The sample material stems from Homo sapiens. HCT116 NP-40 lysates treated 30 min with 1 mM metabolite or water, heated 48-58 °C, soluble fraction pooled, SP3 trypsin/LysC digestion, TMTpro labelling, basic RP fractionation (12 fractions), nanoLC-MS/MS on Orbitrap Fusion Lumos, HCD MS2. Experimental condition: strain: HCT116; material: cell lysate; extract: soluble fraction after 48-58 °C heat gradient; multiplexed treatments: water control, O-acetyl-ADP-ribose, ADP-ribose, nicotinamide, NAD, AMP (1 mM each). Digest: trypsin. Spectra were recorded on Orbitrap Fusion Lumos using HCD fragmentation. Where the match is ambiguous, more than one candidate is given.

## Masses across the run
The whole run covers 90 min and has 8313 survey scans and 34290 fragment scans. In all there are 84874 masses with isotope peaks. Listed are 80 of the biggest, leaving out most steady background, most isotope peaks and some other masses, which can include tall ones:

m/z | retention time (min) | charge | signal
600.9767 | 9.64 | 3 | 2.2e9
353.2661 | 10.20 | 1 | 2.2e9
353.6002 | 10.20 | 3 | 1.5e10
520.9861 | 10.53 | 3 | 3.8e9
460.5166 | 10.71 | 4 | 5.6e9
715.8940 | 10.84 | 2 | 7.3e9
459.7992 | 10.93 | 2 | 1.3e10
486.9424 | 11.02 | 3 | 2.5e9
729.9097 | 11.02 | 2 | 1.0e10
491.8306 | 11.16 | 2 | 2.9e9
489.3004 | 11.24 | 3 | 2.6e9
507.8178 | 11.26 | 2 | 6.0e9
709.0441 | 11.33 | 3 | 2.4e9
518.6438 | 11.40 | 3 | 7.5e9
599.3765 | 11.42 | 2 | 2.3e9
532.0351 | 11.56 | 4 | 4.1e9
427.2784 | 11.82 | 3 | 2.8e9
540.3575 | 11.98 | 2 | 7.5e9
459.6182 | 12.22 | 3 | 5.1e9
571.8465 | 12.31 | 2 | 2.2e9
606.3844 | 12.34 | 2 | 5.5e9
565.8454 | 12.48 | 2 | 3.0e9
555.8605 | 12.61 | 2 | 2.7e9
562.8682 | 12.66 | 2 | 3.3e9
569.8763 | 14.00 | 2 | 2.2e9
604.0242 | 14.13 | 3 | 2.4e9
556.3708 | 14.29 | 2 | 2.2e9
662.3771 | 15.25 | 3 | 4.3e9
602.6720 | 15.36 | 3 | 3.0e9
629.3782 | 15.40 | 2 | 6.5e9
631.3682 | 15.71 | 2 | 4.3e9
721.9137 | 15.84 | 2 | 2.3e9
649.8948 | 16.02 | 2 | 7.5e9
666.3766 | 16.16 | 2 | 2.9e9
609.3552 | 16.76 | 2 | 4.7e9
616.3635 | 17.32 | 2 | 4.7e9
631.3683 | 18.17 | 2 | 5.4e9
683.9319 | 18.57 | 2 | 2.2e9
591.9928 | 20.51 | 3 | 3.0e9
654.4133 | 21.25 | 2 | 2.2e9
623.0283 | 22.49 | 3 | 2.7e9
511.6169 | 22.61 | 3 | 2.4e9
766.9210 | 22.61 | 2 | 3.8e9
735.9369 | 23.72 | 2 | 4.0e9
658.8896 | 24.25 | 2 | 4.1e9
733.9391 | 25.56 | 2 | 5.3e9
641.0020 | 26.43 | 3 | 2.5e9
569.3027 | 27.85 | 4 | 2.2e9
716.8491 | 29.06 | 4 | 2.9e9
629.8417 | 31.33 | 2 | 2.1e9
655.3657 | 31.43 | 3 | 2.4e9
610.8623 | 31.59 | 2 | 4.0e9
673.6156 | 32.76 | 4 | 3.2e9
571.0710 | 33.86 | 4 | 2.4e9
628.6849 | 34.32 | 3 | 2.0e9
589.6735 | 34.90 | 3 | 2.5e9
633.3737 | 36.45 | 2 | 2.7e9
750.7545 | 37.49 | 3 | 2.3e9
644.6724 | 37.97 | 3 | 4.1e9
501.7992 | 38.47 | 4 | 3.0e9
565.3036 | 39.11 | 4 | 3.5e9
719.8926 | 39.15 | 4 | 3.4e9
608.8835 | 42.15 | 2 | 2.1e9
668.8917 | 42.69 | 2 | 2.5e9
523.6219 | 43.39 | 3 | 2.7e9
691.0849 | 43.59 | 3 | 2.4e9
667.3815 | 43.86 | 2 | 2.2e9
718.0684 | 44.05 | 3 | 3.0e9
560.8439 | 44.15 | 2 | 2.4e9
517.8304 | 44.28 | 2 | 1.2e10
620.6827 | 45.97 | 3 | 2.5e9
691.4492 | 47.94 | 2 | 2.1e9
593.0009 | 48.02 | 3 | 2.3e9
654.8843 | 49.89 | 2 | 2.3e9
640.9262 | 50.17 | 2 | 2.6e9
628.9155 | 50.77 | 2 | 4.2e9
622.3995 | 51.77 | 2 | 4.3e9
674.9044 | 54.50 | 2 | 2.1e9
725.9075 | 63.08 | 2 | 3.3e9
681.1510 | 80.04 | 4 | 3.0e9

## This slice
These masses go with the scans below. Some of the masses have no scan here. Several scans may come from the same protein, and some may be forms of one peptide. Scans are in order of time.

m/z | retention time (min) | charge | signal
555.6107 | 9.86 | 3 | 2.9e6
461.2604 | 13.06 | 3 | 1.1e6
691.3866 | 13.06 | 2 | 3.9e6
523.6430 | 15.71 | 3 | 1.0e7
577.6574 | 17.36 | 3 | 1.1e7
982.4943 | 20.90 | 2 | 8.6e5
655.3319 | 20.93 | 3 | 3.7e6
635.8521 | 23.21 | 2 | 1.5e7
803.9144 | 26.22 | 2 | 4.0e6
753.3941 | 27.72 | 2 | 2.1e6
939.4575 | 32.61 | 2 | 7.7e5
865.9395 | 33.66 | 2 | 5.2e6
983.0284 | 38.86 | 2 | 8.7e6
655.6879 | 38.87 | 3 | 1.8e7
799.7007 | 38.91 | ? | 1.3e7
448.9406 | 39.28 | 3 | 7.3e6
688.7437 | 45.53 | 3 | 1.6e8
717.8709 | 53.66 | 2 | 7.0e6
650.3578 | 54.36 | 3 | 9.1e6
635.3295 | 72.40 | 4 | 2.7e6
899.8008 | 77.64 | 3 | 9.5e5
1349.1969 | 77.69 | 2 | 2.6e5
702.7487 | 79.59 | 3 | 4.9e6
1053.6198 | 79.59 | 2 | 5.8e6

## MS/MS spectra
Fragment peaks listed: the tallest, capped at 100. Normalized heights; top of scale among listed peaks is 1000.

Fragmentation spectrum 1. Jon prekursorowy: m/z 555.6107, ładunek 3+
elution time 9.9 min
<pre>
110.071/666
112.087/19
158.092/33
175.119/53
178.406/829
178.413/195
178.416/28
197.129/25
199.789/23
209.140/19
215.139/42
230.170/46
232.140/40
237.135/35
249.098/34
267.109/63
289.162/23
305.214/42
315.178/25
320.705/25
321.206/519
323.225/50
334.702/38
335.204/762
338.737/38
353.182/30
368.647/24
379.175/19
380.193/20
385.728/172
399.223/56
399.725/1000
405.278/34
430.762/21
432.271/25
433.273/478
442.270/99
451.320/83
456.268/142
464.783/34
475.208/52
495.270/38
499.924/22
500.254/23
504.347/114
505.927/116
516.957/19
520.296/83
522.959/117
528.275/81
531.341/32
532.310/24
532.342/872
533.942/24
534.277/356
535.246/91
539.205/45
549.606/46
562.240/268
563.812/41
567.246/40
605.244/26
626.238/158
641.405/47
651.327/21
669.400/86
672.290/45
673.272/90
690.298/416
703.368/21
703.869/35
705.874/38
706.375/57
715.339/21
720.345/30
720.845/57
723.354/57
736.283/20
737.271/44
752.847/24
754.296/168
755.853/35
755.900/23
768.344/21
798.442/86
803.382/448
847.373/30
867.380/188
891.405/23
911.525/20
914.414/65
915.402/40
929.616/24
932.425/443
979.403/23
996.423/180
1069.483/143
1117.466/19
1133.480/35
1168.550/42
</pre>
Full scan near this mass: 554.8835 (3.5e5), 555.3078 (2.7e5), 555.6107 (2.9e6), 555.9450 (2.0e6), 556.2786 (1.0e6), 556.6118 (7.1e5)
Peptide candidates:
#1 [+304.2071]-QVHEIQSC[+57.0215]M[+15.9949]GR (0.99)
Peak annotations:
399.73  b4^2
532.34  b2
335.20  b3^2
110.07  immonium H
433.27  b1
803.38  y7-CH4SO
932.43  y8-CH4SO
690.30  y6-CH4SO
534.28  p-CH4SO^3
562.24  y5-CH4SO
867.38  y7
996.42  y8
754.30  y6
626.24  y5
1069.48  y9-CH4SO
456.27  b5^2
504.35  a2
535.25  y9-CH4SO^2
669.40  b3
798.44  b4
520.30  b6^2
267.11  int HE
175.12  y1
475.21  y4-CH4SO
641.41  a3
549.61  p-H2O^3
539.21  y4
737.27  y6-NH3
1168.55  y10-CH4SO
305.21  whole tag
563.81  b7^2
567.25  y9^2
232.14  y2
1133.48  y9
237.14  int VH
405.28  a1
249.10  int HE-H2O
158.09  y1-NH3
315.18  y3-CH4SO
368.65  y6-H2O^2
979.40  y8-NH3
736.28  y6-H2O
380.19  int HEI
911.53  b5
112.09  immonium R-NH3
209.14  int VH-CO
379.18  y3

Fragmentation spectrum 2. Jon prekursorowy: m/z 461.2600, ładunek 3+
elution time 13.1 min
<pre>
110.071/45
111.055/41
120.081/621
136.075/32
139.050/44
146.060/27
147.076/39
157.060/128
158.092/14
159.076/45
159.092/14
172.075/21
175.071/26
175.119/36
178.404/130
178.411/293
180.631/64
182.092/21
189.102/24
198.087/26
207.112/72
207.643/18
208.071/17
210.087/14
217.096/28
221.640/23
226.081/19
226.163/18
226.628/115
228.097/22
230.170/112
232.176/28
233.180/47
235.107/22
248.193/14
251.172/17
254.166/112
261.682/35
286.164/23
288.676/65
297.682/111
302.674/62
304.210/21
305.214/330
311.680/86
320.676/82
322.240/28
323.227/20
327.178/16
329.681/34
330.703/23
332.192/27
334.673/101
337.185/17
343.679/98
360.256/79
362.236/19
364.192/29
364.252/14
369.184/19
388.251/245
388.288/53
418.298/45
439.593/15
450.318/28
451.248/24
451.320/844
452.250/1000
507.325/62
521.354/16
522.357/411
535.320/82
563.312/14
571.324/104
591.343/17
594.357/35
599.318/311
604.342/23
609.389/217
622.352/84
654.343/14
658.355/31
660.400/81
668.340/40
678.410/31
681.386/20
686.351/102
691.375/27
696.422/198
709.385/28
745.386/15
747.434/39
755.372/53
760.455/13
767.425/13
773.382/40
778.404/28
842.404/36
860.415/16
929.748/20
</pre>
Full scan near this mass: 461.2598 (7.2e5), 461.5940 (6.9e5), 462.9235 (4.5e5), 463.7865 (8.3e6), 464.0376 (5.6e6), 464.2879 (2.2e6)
Peptide candidates:
#1 [+304.2071]-M[+15.9949]FSSSAK[+304.2071] (0.99)
Peak annotations:
452.25  b1
451.32  y1
120.08  immonium F
522.36  y2
305.21  whole tag
599.32  b2
609.39  y3
696.42  y4
157.06  int SS-H2O
571.32  a2
686.35  b3
622.35  b3-CH4SO
535.32  b2-CH4SO
207.11  int FS-CO
755.37  b4-H2O
159.08  int SA
773.38  b4
668.34  b3-H2O
147.08  int SS-CO
842.40  b5-H2O
261.68  y2^2
658.36  a3
678.41  y4-H2O
709.39  b4-CH4SO
217.10  int FS-H2O
175.07  int SS
235.11  int FS
226.16  y1^2
860.42  b5
745.39  a4

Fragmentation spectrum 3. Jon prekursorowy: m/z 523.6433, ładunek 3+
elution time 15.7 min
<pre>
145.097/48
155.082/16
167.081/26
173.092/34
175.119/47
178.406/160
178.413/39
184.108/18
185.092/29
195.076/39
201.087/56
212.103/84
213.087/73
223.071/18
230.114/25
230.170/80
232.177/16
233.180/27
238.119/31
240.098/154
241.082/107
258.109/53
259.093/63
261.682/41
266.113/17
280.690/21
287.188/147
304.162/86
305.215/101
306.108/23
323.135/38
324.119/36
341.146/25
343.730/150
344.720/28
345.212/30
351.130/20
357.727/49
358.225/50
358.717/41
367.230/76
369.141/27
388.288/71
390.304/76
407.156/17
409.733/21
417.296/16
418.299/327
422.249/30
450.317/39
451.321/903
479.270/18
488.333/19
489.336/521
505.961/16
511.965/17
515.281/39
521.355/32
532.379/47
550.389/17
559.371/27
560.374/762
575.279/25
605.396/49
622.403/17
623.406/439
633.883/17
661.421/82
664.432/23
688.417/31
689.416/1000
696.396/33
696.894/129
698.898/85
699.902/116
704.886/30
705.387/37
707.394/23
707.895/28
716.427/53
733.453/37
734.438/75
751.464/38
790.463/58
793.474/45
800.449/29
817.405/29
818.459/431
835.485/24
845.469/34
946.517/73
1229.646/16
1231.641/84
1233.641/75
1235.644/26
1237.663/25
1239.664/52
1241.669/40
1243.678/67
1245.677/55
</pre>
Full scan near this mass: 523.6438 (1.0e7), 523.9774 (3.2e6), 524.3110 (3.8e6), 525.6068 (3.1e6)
Peptide candidates:
#1 [+304.2071]-IAAEEQTAK[+304.2071] (0.99)
Peak annotations:
689.42  b4
451.32  y1
560.37  b3
489.34  b2
623.41  y3
818.46  b5
418.30  b1
240.10  int EQ-H2O
241.08  int EE-H2O
305.22  whole tag
212.10  int QT-H2O
661.42  a4
390.30  a1
367.23  y4-H2O^2
734.44  y4-NH3
946.52  b6
259.09  int EE
790.46  a5
201.09  int AE
258.11  int EQ
605.40  y3-H2O
145.10  int TA-CO
532.38  a3
261.68  y2^2
751.46  y4
733.45  y4-H2O
173.09  int TA
800.45  b5-H2O
230.11  int QT
155.08  int TA-H2O

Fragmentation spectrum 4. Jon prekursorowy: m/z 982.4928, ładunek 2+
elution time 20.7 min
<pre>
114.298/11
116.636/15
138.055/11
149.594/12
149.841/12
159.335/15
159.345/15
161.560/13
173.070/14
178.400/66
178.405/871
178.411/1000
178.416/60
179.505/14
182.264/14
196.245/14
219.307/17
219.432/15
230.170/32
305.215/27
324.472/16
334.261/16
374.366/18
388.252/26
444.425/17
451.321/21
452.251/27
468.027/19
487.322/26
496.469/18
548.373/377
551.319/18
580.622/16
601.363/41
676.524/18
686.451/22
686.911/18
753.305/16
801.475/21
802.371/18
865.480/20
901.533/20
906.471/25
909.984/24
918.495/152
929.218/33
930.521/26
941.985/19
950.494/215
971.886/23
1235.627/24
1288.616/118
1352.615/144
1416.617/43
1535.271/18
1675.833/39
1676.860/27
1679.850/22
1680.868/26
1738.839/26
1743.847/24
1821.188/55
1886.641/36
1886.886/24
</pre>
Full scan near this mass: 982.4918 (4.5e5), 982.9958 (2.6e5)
Peptide candidates:
#1 [+304.2071]-M[+15.9949]VNLSEC[+57.0215]M[+15.9949]DPK[+304.2071] (0.90)
Peak annotations:
548.37  y2
950.49  p-CH4SO^2
1352.62  b9-CH4SO
1416.62  b9
601.36  b3-CH4SO
452.25  b1
305.22  whole tag
487.32  b2-CH4SO
930.52  b6-CH4SO
906.47  y5-CH4SO
1235.63  y8-CH4SO
801.48  b5-CH4SO
451.32  y1
865.48  b5
551.32  b2

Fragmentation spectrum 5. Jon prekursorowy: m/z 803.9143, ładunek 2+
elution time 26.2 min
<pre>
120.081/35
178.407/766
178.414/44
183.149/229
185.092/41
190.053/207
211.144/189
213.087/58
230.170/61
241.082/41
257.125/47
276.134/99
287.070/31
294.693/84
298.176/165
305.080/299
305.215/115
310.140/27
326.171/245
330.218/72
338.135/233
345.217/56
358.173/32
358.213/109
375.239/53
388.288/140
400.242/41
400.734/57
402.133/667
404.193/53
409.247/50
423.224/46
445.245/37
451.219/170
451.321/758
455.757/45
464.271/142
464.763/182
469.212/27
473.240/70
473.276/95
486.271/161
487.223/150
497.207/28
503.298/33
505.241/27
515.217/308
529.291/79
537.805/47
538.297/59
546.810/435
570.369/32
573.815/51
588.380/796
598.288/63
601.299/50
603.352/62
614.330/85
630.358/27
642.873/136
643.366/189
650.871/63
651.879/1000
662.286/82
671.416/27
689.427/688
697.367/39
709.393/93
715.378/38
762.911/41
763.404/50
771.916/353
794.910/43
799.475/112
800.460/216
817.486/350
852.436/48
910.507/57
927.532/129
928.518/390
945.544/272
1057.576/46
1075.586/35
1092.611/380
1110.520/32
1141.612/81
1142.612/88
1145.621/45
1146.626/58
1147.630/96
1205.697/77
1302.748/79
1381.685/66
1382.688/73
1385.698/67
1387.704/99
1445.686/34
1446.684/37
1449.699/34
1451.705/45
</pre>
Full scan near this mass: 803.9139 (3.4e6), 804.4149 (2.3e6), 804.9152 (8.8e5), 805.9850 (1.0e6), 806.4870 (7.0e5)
Peptide candidates:
#1 [+42.0106]-M[+15.9949]DPLFQQTHK[+304.2071] (0.99)
Peak annotations:
651.88  y8^2
588.38  y2
451.32  y1
689.43  y3
402.13  b3
546.81  y6^2
928.52  y5-NH3
1092.61  y6
771.92  p-CH4SO^2
817.49  y4
515.22  b4
305.08  b2
945.54  y5
326.17  int DPL
338.14  b3-CH4SO
183.15  int PL-CO
800.46  y4-NH3
190.05  b1
211.14  int PL
643.37  y8-NH3^2
464.76  y5-NH3^2
451.22  b4-CH4SO
486.27  int PLFQ
487.22  a4
464.27  y5-H2O^2
642.87  y8-H2O^2
927.53  y5-H2O
305.22  whole tag
799.48  y4-H2O
358.21  int PLF
276.13  int FQ
473.28  y5^2
709.39  y9^2
614.33  int PLFQQ
662.29  b5
1302.75  y8
1205.70  y7
473.24  int DPLF
598.29  b5-CH4SO
603.35  y7^2
538.30  y6-NH3^2
213.09  int DP
404.19  int FQQ
257.13  int QQ
537.81  y6-H2O^2
794.91  p-H2O^2
185.09  int DP-CO
241.08  b2-CH4SO
715.38  int PLFQQT
120.08  immonium F
1075.59  y6-NH3
570.37  y2-H2O
358.17  int QQT
287.07  b2-H2O
497.21  b4-H2O
671.42  y3-H2O
505.24  int FQQT

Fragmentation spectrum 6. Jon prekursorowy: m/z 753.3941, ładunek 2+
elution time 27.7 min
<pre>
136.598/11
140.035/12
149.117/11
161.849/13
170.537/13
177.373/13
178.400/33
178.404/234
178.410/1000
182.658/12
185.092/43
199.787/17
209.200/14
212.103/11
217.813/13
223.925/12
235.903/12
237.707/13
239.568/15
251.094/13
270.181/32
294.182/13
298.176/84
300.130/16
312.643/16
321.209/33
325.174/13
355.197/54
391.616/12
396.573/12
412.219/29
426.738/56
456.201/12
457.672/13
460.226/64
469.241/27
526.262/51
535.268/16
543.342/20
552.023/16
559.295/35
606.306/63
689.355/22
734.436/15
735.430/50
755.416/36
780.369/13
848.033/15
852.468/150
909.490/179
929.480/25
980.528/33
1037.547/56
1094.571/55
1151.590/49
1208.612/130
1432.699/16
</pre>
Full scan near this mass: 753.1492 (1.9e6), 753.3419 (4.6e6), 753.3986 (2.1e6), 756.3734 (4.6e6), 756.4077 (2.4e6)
Peptide candidates:
#1 [+304.2071]-GAGAGHPGAGGAQPP (0.55)
#2 something unlisted (0.45)
Peak annotations:
909.49  b8
852.47  b7
1037.55  b10
426.74  b7^2
1094.57  b11
526.26  y6
755.42  b6
980.53  b9
412.22  y4
469.24  y5

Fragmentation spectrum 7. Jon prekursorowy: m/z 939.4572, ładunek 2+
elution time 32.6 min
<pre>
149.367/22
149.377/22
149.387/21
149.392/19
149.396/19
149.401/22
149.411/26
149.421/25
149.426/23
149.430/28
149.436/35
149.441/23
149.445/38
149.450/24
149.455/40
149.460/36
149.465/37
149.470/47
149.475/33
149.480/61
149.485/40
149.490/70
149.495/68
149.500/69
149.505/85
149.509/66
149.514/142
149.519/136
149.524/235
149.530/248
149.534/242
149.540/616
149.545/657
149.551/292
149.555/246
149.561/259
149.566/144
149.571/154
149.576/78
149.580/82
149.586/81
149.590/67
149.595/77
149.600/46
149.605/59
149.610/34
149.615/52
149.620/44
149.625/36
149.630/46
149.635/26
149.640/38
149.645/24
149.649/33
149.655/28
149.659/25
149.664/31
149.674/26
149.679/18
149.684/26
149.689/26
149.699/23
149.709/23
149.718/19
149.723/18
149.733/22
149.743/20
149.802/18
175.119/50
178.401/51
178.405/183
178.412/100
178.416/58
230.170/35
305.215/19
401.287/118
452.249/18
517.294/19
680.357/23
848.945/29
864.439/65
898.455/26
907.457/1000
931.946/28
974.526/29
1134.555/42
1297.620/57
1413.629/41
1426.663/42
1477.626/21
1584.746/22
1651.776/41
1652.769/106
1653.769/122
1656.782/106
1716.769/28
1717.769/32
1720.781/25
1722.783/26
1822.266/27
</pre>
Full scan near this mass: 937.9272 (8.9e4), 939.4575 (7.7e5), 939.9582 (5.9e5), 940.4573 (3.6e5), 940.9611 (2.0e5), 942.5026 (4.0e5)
Peptide candidates:
#1 [+304.2071]-M[+15.9949]EYC[+57.0215]GAGSVSDIIR (0.75)
#2 something unlisted (0.25)
Peak annotations:
907.46  p-CH4SO^2
401.29  y3
1297.62  y12
175.12  y1
1426.66  y13
1134.56  y11
1413.63  b11-CH4SO
974.53  y10
680.36  b3-CH4SO
1477.63  b11
305.22  whole tag
517.29  b2-CH4SO
452.25  b1

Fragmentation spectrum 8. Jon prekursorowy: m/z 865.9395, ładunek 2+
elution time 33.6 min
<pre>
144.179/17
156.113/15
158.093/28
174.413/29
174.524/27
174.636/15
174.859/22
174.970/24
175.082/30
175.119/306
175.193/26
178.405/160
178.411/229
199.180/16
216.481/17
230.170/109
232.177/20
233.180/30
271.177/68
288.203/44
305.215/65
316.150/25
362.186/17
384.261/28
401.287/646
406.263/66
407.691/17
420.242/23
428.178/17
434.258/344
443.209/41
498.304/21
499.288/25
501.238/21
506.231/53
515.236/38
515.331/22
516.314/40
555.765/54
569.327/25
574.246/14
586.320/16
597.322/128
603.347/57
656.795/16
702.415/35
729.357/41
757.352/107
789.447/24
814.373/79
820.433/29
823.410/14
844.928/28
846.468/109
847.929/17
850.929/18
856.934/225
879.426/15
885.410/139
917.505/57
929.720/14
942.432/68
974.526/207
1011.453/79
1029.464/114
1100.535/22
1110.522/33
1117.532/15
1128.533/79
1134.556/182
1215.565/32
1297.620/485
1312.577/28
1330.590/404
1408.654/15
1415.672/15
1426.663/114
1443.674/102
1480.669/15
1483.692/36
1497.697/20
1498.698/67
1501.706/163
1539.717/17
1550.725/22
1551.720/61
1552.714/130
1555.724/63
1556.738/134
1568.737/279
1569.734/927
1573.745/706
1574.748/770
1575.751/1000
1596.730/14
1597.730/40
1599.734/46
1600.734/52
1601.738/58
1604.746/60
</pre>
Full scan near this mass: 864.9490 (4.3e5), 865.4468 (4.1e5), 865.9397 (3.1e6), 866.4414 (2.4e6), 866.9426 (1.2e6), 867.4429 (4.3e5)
Peptide candidates:
#1 [+304.2071]-EYC[+57.0215]GAGSVSDIIR (0.99)
Peak annotations:
401.29  y3
1297.62  y12
1330.59  b10
434.26  b1
175.12  y1
856.93  p-H2O^2
974.53  y10
1134.56  y11
885.41  b5
597.32  b2
1029.46  b7
846.47  y8
757.35  b3
1443.67  b11
1128.53  b8
814.37  b4
1011.45  b7-H2O
271.18  y2-NH3
942.43  b6
406.26  a1
305.22  whole tag
603.35  y5
917.51  y9
288.20  y2
729.36  a3
516.31  y4
702.42  y6
1110.52  b8-H2O
1215.57  b9
384.26  y3-NH3
1312.58  b10-H2O
158.09  y1-NH3
499.29  y4-NH3
569.33  a2
316.15  int SDI
789.45  y7
1100.54  a8
498.30  y4-H2O
586.32  y5-NH3
1117.53  y11-NH3
1415.67  a11

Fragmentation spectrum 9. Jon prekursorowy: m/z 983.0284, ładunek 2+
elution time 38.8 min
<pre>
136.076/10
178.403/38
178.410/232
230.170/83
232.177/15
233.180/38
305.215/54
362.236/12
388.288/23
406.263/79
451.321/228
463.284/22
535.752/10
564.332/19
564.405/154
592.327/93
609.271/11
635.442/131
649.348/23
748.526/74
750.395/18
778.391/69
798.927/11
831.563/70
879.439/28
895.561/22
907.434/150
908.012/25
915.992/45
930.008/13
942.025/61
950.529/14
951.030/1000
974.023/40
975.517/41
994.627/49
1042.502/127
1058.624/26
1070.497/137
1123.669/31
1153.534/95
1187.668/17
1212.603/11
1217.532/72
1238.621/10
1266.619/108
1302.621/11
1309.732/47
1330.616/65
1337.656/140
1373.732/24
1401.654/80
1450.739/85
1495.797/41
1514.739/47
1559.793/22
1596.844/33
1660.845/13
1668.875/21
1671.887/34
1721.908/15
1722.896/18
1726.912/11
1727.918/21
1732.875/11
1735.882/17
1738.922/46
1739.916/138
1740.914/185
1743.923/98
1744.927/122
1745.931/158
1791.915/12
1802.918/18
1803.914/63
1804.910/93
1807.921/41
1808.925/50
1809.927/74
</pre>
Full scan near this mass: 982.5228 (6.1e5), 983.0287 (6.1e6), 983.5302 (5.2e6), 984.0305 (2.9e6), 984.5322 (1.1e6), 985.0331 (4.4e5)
Peptide candidates:
#1 [+304.2071]-TGEGEEYM[+15.9949]LALK[+304.2071] (0.99)
Peak annotations:
951.03  p-CH4SO^2
451.32  y1
564.41  y2
907.43  b6
1337.66  b10-CH4SO
1070.50  b7
635.44  y3
1042.50  a7
1266.62  b9-CH4SO
1153.53  b8-CH4SO
592.33  b3
1450.74  b11-CH4SO
1401.65  b10
406.26  b1
748.53  y4
1217.53  b8
831.56  y5-CH4SO
778.39  b5
1330.62  b9
305.22  whole tag
994.63  y6-CH4SO
1309.73  y9-CH4SO
1514.74  b11
1495.80  y11-CH4SO
974.02  p-H2O^2
1123.67  y7-CH4SO
879.44  a6
1058.62  y6
1373.73  y9
649.35  b4
895.56  y5
1559.79  y11
463.28  b2
564.33  a3
750.40  a5
1187.67  y7
1302.62  a9
136.08  immonium Y

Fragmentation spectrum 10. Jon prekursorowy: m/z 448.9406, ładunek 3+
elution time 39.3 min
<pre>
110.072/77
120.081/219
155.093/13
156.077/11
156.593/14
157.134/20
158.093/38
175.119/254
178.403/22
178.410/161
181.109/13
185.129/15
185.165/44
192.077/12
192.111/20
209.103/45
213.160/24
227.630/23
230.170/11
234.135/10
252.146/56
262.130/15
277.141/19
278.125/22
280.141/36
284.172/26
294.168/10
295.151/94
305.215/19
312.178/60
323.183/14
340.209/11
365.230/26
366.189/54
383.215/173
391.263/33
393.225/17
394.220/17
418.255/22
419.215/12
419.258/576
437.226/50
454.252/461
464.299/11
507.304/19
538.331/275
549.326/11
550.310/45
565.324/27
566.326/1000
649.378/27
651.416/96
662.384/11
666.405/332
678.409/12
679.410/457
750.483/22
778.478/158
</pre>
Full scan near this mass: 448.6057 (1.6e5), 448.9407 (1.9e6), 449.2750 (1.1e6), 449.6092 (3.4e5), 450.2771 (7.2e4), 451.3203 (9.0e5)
Peptide candidates:
#1 [+304.2071]-NFLVLAAHR (0.99)
Peak annotations:
566.33  b2
419.26  b1
454.25  y4
679.41  b3
666.41  y6
538.33  a2
175.12  y1
120.08  immonium F
383.22  y3
778.48  b4
651.42  a3
295.15  y2-NH3
110.07  immonium H
312.18  y2
366.19  y3-NH3
437.23  y4-NH3
209.10  int AH
550.31  y5-NH3
185.17  int LV-CO
158.09  y1-NH3
280.14  int AAH
391.26  a1
649.38  y6-NH3
284.17  y5^2
213.16  int LV
227.63  y4^2
750.48  a4
157.13  int LA-CO
192.11  y3^2
305.22  whole tag
393.23  int LAAH
185.13  int LA
156.59  y2^2
181.11  int AH-CO
662.38  b3-NH3
294.17  y2-H2O

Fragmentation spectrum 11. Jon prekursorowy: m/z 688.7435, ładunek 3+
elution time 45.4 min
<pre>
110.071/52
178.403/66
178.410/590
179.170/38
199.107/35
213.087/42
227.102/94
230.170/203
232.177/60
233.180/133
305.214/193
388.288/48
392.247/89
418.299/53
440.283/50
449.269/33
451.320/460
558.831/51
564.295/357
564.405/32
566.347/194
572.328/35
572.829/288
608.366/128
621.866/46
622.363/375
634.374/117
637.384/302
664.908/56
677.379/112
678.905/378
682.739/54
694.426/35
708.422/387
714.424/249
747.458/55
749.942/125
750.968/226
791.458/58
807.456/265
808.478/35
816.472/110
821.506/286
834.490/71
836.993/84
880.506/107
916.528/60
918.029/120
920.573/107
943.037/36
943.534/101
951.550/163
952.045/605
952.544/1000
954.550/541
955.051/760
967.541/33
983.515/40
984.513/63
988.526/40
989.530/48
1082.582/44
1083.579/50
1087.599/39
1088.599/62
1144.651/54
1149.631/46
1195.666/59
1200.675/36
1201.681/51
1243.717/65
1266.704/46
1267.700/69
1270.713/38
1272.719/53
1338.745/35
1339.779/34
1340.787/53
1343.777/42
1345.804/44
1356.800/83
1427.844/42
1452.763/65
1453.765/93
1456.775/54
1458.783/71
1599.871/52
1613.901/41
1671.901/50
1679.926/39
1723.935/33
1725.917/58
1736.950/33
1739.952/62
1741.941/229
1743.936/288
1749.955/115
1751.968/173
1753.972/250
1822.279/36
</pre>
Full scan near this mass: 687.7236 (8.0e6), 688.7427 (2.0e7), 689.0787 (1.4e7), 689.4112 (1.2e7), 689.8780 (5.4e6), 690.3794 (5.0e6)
Peptide candidates:
#1 [+304.2071]-ESRWLPAVIAAS[+27.9949]K[+304.2071] (0.55)
#2 [+304.2071]-SERWLPAVIAAS[+27.9949]K[+304.2071] (0.35)
Two adjacent residues could be the other way round.
Peak annotations under the best match:
451.32  y1
708.42  y4
678.91  b9^2
622.36  b8^2
637.38  y3
572.83  b7^2
821.51  y5
807.46  b12^2
714.42  b10^2
566.35  y2
305.21  whole tag
749.94  b11^2
920.57  y6
1356.80  b9
1243.72  b8
682.74  p-H2O^3
1144.65  b7
1340.79  b9-NH3 iso1
1427.84  b10
1613.90  b12
694.43  y10^2
1339.78  b9-NH3

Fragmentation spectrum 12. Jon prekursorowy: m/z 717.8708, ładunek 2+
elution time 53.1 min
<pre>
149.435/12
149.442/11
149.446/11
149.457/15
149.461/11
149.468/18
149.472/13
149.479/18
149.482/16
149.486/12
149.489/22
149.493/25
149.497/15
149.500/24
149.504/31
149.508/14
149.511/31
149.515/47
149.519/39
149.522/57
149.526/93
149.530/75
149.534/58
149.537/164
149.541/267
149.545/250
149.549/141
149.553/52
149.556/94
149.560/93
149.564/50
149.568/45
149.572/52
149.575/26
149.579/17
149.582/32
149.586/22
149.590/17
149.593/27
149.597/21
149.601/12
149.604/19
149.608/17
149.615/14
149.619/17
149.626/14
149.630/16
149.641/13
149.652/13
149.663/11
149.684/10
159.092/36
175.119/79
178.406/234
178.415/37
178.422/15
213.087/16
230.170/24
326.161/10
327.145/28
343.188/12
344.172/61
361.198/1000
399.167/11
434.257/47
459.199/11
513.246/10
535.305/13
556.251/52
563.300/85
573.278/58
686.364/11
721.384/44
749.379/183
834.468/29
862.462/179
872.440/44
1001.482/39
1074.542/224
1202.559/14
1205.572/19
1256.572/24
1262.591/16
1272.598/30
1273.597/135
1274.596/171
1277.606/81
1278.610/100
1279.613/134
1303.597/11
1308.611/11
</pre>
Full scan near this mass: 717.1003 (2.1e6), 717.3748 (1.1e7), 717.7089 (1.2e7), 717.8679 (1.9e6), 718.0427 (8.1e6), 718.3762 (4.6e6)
Peptide candidates:
#1 [+304.2071]-EEWIPDWR (0.99)
Peak annotations:
361.20  y2
1074.54  b6
749.38  b3
862.46  b4
563.30  b2
175.12  y1
344.17  y2-NH3
573.28  y4
556.25  y4-NH3
434.26  b1
721.38  a3
872.44  y6
1001.48  y7
159.09  immonium W
834.47  a4
535.31  a2
343.19  y2-H2O
686.36  y5
399.17  int PDW
459.20  y3-NH3

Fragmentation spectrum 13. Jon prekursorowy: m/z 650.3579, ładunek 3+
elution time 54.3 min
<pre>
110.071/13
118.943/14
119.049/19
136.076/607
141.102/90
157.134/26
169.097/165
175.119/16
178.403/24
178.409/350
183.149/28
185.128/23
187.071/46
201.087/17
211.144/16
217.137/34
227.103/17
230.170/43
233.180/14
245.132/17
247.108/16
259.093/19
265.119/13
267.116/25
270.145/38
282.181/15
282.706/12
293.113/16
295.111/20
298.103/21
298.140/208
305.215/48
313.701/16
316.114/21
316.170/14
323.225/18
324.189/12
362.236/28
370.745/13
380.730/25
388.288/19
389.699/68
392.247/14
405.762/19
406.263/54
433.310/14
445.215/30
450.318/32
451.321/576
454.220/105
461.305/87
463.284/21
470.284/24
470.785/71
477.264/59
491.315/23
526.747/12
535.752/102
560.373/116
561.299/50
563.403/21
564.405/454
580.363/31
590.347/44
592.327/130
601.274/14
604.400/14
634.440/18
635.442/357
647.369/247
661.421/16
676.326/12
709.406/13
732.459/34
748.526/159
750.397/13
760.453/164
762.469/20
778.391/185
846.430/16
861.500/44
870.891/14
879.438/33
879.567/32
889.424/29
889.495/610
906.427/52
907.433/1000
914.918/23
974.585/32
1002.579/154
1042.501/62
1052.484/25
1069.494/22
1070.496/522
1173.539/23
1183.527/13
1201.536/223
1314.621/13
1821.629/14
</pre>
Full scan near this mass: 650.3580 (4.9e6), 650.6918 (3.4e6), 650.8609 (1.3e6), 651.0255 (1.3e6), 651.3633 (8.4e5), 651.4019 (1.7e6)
Relative to scan 9, this peptide measures about 15.99 Da lighter. Recurring here: that scan's b3, b5, b6, b7, y1, y2, y3 and y4. Moved by the same mass: scan 9's b8 to 1201.54, b9 to 1314.62, y5 to 879.57.
Peptide candidates:
#1 [+304.2071]-TGEGEEYMLALK[+304.2071] (0.99)
Peak annotations:
907.43  b6
136.08  immonium Y
451.32  y1
1070.50  b7
564.41  y2
635.44  y3
1201.54  b8
778.39  b5
748.53  y4
592.33  b3
1042.50  a7
406.26  b1
305.22  whole tag
187.07  int GE
217.14  int ML-CO
879.44  a6
879.57  y5
889.42  b6-H2O
157.13  int LA-CO
267.12  int YM-CO
1052.48  b7-H2O
1173.54  a8
185.13  int LA
463.28  b2
298.10  int EGE-H2O
316.11  int EGE
295.11  int YM
259.09  int EE
245.13  int ML
293.11  int EY
433.31  y1-H2O
316.17  int MLA
750.40  a5
1183.53  b8-H2O
1314.62  b9
265.12  int EY-CO
282.71  y2^2

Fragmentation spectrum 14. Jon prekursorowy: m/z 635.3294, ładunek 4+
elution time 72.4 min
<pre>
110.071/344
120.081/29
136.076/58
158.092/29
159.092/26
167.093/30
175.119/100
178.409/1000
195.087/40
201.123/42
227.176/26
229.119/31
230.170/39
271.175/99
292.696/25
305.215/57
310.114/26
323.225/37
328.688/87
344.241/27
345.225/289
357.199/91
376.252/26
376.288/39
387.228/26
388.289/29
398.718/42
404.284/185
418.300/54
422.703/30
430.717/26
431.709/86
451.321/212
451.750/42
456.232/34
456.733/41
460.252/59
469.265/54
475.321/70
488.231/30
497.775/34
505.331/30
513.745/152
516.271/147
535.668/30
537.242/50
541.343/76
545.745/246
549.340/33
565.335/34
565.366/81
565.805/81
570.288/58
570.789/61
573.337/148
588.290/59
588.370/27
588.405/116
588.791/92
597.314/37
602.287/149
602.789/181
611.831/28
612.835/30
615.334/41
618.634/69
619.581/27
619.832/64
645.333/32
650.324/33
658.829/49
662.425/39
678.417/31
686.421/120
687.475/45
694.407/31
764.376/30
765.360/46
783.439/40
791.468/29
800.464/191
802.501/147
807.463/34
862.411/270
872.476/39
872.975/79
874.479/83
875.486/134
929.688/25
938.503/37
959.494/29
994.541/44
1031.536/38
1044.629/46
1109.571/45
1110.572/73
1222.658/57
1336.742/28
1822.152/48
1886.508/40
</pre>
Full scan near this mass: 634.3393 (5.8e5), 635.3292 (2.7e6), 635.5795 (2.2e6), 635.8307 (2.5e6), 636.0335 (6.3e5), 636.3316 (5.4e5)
Peptide candidates:
#1 [+304.2071]-VHN[+0.9840]GM[+15.9949]DDLILDGHNILDGLR (0.99)
Peak annotations:
110.07  immonium H
345.23  y3
545.75  b7^2
800.46  y7
404.28  b1
602.79  b8^2 iso1
602.29  b8^2
573.34  y5
686.42  y6
175.12  y1
271.18  b2^2
357.20  b4^2
328.69  b3^2
541.34  b2
460.25  y4
1222.66  y11
305.22  whole tag
469.27  y8^2
658.83  b9^2
1109.57  y10
994.54  y9
783.44  y7-NH3
376.29  a1
497.78  y9^2
764.38  b11-NH3^2
488.23  b6^2
158.09  y1-NH3
611.83  y11^2
310.11  int HN[+0.9840]G
430.72  b5^2

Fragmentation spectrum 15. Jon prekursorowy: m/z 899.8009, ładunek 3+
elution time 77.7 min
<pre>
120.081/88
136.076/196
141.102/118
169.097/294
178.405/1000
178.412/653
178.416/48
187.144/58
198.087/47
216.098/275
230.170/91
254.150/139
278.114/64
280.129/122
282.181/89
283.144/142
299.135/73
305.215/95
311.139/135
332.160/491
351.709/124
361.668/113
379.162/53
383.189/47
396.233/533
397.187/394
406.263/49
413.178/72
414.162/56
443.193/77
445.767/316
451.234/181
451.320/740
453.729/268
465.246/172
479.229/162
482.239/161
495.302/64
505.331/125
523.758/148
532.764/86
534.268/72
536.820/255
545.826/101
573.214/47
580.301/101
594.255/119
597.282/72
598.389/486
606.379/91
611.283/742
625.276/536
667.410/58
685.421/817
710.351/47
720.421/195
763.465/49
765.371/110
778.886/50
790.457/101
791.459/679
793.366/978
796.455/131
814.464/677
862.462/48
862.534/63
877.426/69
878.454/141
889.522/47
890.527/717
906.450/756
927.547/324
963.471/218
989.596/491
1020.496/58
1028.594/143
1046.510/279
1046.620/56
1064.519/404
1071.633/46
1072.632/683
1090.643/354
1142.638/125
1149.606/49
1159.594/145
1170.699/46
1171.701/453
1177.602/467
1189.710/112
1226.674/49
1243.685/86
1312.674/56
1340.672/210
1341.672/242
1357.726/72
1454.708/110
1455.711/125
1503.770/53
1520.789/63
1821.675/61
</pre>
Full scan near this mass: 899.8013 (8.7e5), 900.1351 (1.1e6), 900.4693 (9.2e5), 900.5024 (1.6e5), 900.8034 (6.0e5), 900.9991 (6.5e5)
Peptide candidates:
#1 [+304.2071]-C[+57.0215]C[+57.0215]PAIGTLYNTNTLESFK[+304.2071] (0.99)
Peak annotations:
793.37  b4
685.42  y3
906.45  b5
451.32  y1
814.46  y4
625.28  b2
598.39  y2
1177.60  b8
1064.52  b7
927.55  y5
1046.51  b7-H2O
1341.67  b9 iso1
963.47  b6
1340.67  b9
136.08  immonium Y
465.25  b1
1159.59  b8-H2O
1028.59  y6
878.45  a5
796.46  y4-H2O
1142.64  y7
1455.71  b10 iso1
1454.71  b10
765.37  a4
305.22  whole tag
282.18  int PAI
120.08  immonium F
1243.69  y8
1357.73  y9
597.28  a2
1520.79  y10
667.41  y3-H2O
1312.67  a9
1503.77  y10-NH3
379.16  int YNT
1149.61  a8

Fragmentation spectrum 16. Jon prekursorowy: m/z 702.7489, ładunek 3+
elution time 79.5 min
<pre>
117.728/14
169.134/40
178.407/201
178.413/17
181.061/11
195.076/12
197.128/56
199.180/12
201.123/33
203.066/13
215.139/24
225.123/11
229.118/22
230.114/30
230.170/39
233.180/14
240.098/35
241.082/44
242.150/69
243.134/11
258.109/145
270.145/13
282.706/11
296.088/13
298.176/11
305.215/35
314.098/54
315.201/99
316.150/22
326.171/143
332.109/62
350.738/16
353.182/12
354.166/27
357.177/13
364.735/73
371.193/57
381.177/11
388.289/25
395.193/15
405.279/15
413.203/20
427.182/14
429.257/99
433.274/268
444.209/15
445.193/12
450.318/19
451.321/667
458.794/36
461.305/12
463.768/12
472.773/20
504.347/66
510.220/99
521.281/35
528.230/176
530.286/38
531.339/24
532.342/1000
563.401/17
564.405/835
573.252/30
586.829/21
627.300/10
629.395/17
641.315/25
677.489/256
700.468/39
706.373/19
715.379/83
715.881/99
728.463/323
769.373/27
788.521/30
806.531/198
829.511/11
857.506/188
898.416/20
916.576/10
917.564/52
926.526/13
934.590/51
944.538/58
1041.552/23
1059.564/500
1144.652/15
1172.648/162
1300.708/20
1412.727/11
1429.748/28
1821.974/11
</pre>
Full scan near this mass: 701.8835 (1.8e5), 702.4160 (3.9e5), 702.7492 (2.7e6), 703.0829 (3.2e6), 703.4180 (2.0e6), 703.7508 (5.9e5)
Peptide candidates:
#1 [+304.2071]-QVPVESDLQEIIK[+304.2071] (0.99)
Peak annotations:
532.34  b2
564.41  y2
451.32  y1
1059.56  b7
728.46  b4
433.27  b1
677.49  y3
806.53  y4
857.51  b5
528.23  int PVESD
1172.65  b8
258.11  int QE
326.17  int PVE
242.15  int LQ
504.35  a2
332.11  int ESD
944.54  b6
371.19  int LQE
197.13  int VP
314.10  int ESD-H2O
917.56  y5-NH3
934.59  y5
169.13  int VP-CO
700.47  a4
458.79  y5-H2O^2
240.10  int QE-H2O
305.22  whole tag
201.12  int VE-CO
230.11  int QE-CO
788.52  y4-H2O
1429.75  b10
641.32  int PVESDL
215.14  int EI-CO
1041.55  b7-H2O
229.12  int VE
316.15  int VES
1300.71  b9
413.20  int PVES
629.40  b3
444.21  int SDLQ
1144.65  a8
405.28  a1
203.07  int SD
926.53  b6-H2O
357.18  int DLQ
445.19  int ESDL
353.18  int LQE-H2O
829.51  a5
225.12  int EI-H2O
1412.73  b10-NH3
282.71  y2^2
243.13  int EI
916.58  y5-H2O

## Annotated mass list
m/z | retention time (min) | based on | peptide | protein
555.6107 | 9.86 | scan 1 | [+304.2071]-QVHEIQSC[+57.0215]M[+15.9949]GR | GOSR2
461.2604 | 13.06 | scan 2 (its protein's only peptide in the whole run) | [+304.2071]-M[+15.9949]FSSSAK[+304.2071] | RPS7 (rests on one peptide)
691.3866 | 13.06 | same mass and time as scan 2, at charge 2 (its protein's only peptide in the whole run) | [+304.2071]-M[+15.9949]FSSSAK[+304.2071] | RPS7 (rests on one peptide)
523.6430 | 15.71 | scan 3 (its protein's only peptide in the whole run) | [+304.2071]-IAAEEQTAK[+304.2071] | PRKRIP1 (rests on one peptide)
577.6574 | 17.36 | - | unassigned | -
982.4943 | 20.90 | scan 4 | [+304.2071]-M[+15.9949]VNLSEC[+57.0215]M[+15.9949]DPK[+304.2071] | ATG7
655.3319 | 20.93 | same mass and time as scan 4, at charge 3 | [+304.2071]-M[+15.9949]VNLSEC[+57.0215]M[+15.9949]DPK[+304.2071] | ATG7
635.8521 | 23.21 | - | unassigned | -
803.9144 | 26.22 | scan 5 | [+42.0106]-M[+15.9949]DPLFQQTHK[+304.2071] | GOSR2
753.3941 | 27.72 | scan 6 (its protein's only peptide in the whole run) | [+304.2071]-GAGAGHPGAGGAQPP (uncertain) | SNTB1, if the peptide is right (rests on one peptide)
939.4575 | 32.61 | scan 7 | [+304.2071]-M[+15.9949]EYC[+57.0215]GAGSVSDIIR (uncertain) | STK3 (or a close relative), if the peptide is right
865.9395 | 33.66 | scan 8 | [+304.2071]-EYC[+57.0215]GAGSVSDIIR | STK3 (or a close relative)
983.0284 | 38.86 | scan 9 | [+304.2071]-TGEGEEYM[+15.9949]LALK[+304.2071] | POLR3G
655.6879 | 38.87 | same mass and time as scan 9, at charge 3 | [+304.2071]-TGEGEEYM[+15.9949]LALK[+304.2071] | POLR3G
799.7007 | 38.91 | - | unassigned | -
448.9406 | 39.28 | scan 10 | [+304.2071]-NFLVLAAHR | ATG7
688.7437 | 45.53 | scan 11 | [+304.2071]-ESRWLPAVIAAS[+27.9949]K[+304.2071] (uncertain) | ATG7, if the peptide is right
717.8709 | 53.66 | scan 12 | [+304.2071]-EEWIPDWR | POLR3G
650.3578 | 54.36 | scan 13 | [+304.2071]-TGEGEEYMLALK[+304.2071] | POLR3G
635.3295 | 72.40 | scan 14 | [+304.2071]-VHN[+0.9840]GM[+15.9949]DDLILDGHNILDGLR | GOSR2
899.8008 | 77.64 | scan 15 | [+304.2071]-C[+57.0215]C[+57.0215]PAIGTLYNTNTLESFK[+304.2071] | ATG7
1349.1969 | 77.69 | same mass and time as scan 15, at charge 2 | [+304.2071]-C[+57.0215]C[+57.0215]PAIGTLYNTNTLESFK[+304.2071] | ATG7
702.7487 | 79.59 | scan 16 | [+304.2071]-QVPVESDLQEIIK[+304.2071] | STK3 (or a close relative)
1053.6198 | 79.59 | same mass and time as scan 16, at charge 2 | [+304.2071]-QVPVESDLQEIIK[+304.2071] | STK3 (or a close relative)

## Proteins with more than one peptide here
- Scans 1, 5 and 14: 3 peptides of Golgi SNAP receptor complex member 2 (GOSR2, O14653). These scans cover residues 1-21 and 133-152 of its 212 residues.
- Scans 4, 10 and 15: 3 peptides of Ubiquitin-like modifier-activating enzyme ATG7 (ATG7, O95352). These scans cover residues 80-97, 247-255 and 316-326 of its 703 residues. Scan 11 may belong here too.
- Scans 8 and 16: 2 peptides of Serine/threonine-protein kinase 3 (STK3, Q13188). These scans cover residues 57-69 and 100-112 of its 491 residues. Each could also come from a close relative. Scan 7 may belong here too.
- Scans 9, 12 and 13: 2 peptides of DNA-directed RNA polymerase III subunit RPC7 (POLR3G, O15318). These scans cover residues 50-61 and 97-104 of its 223 residues.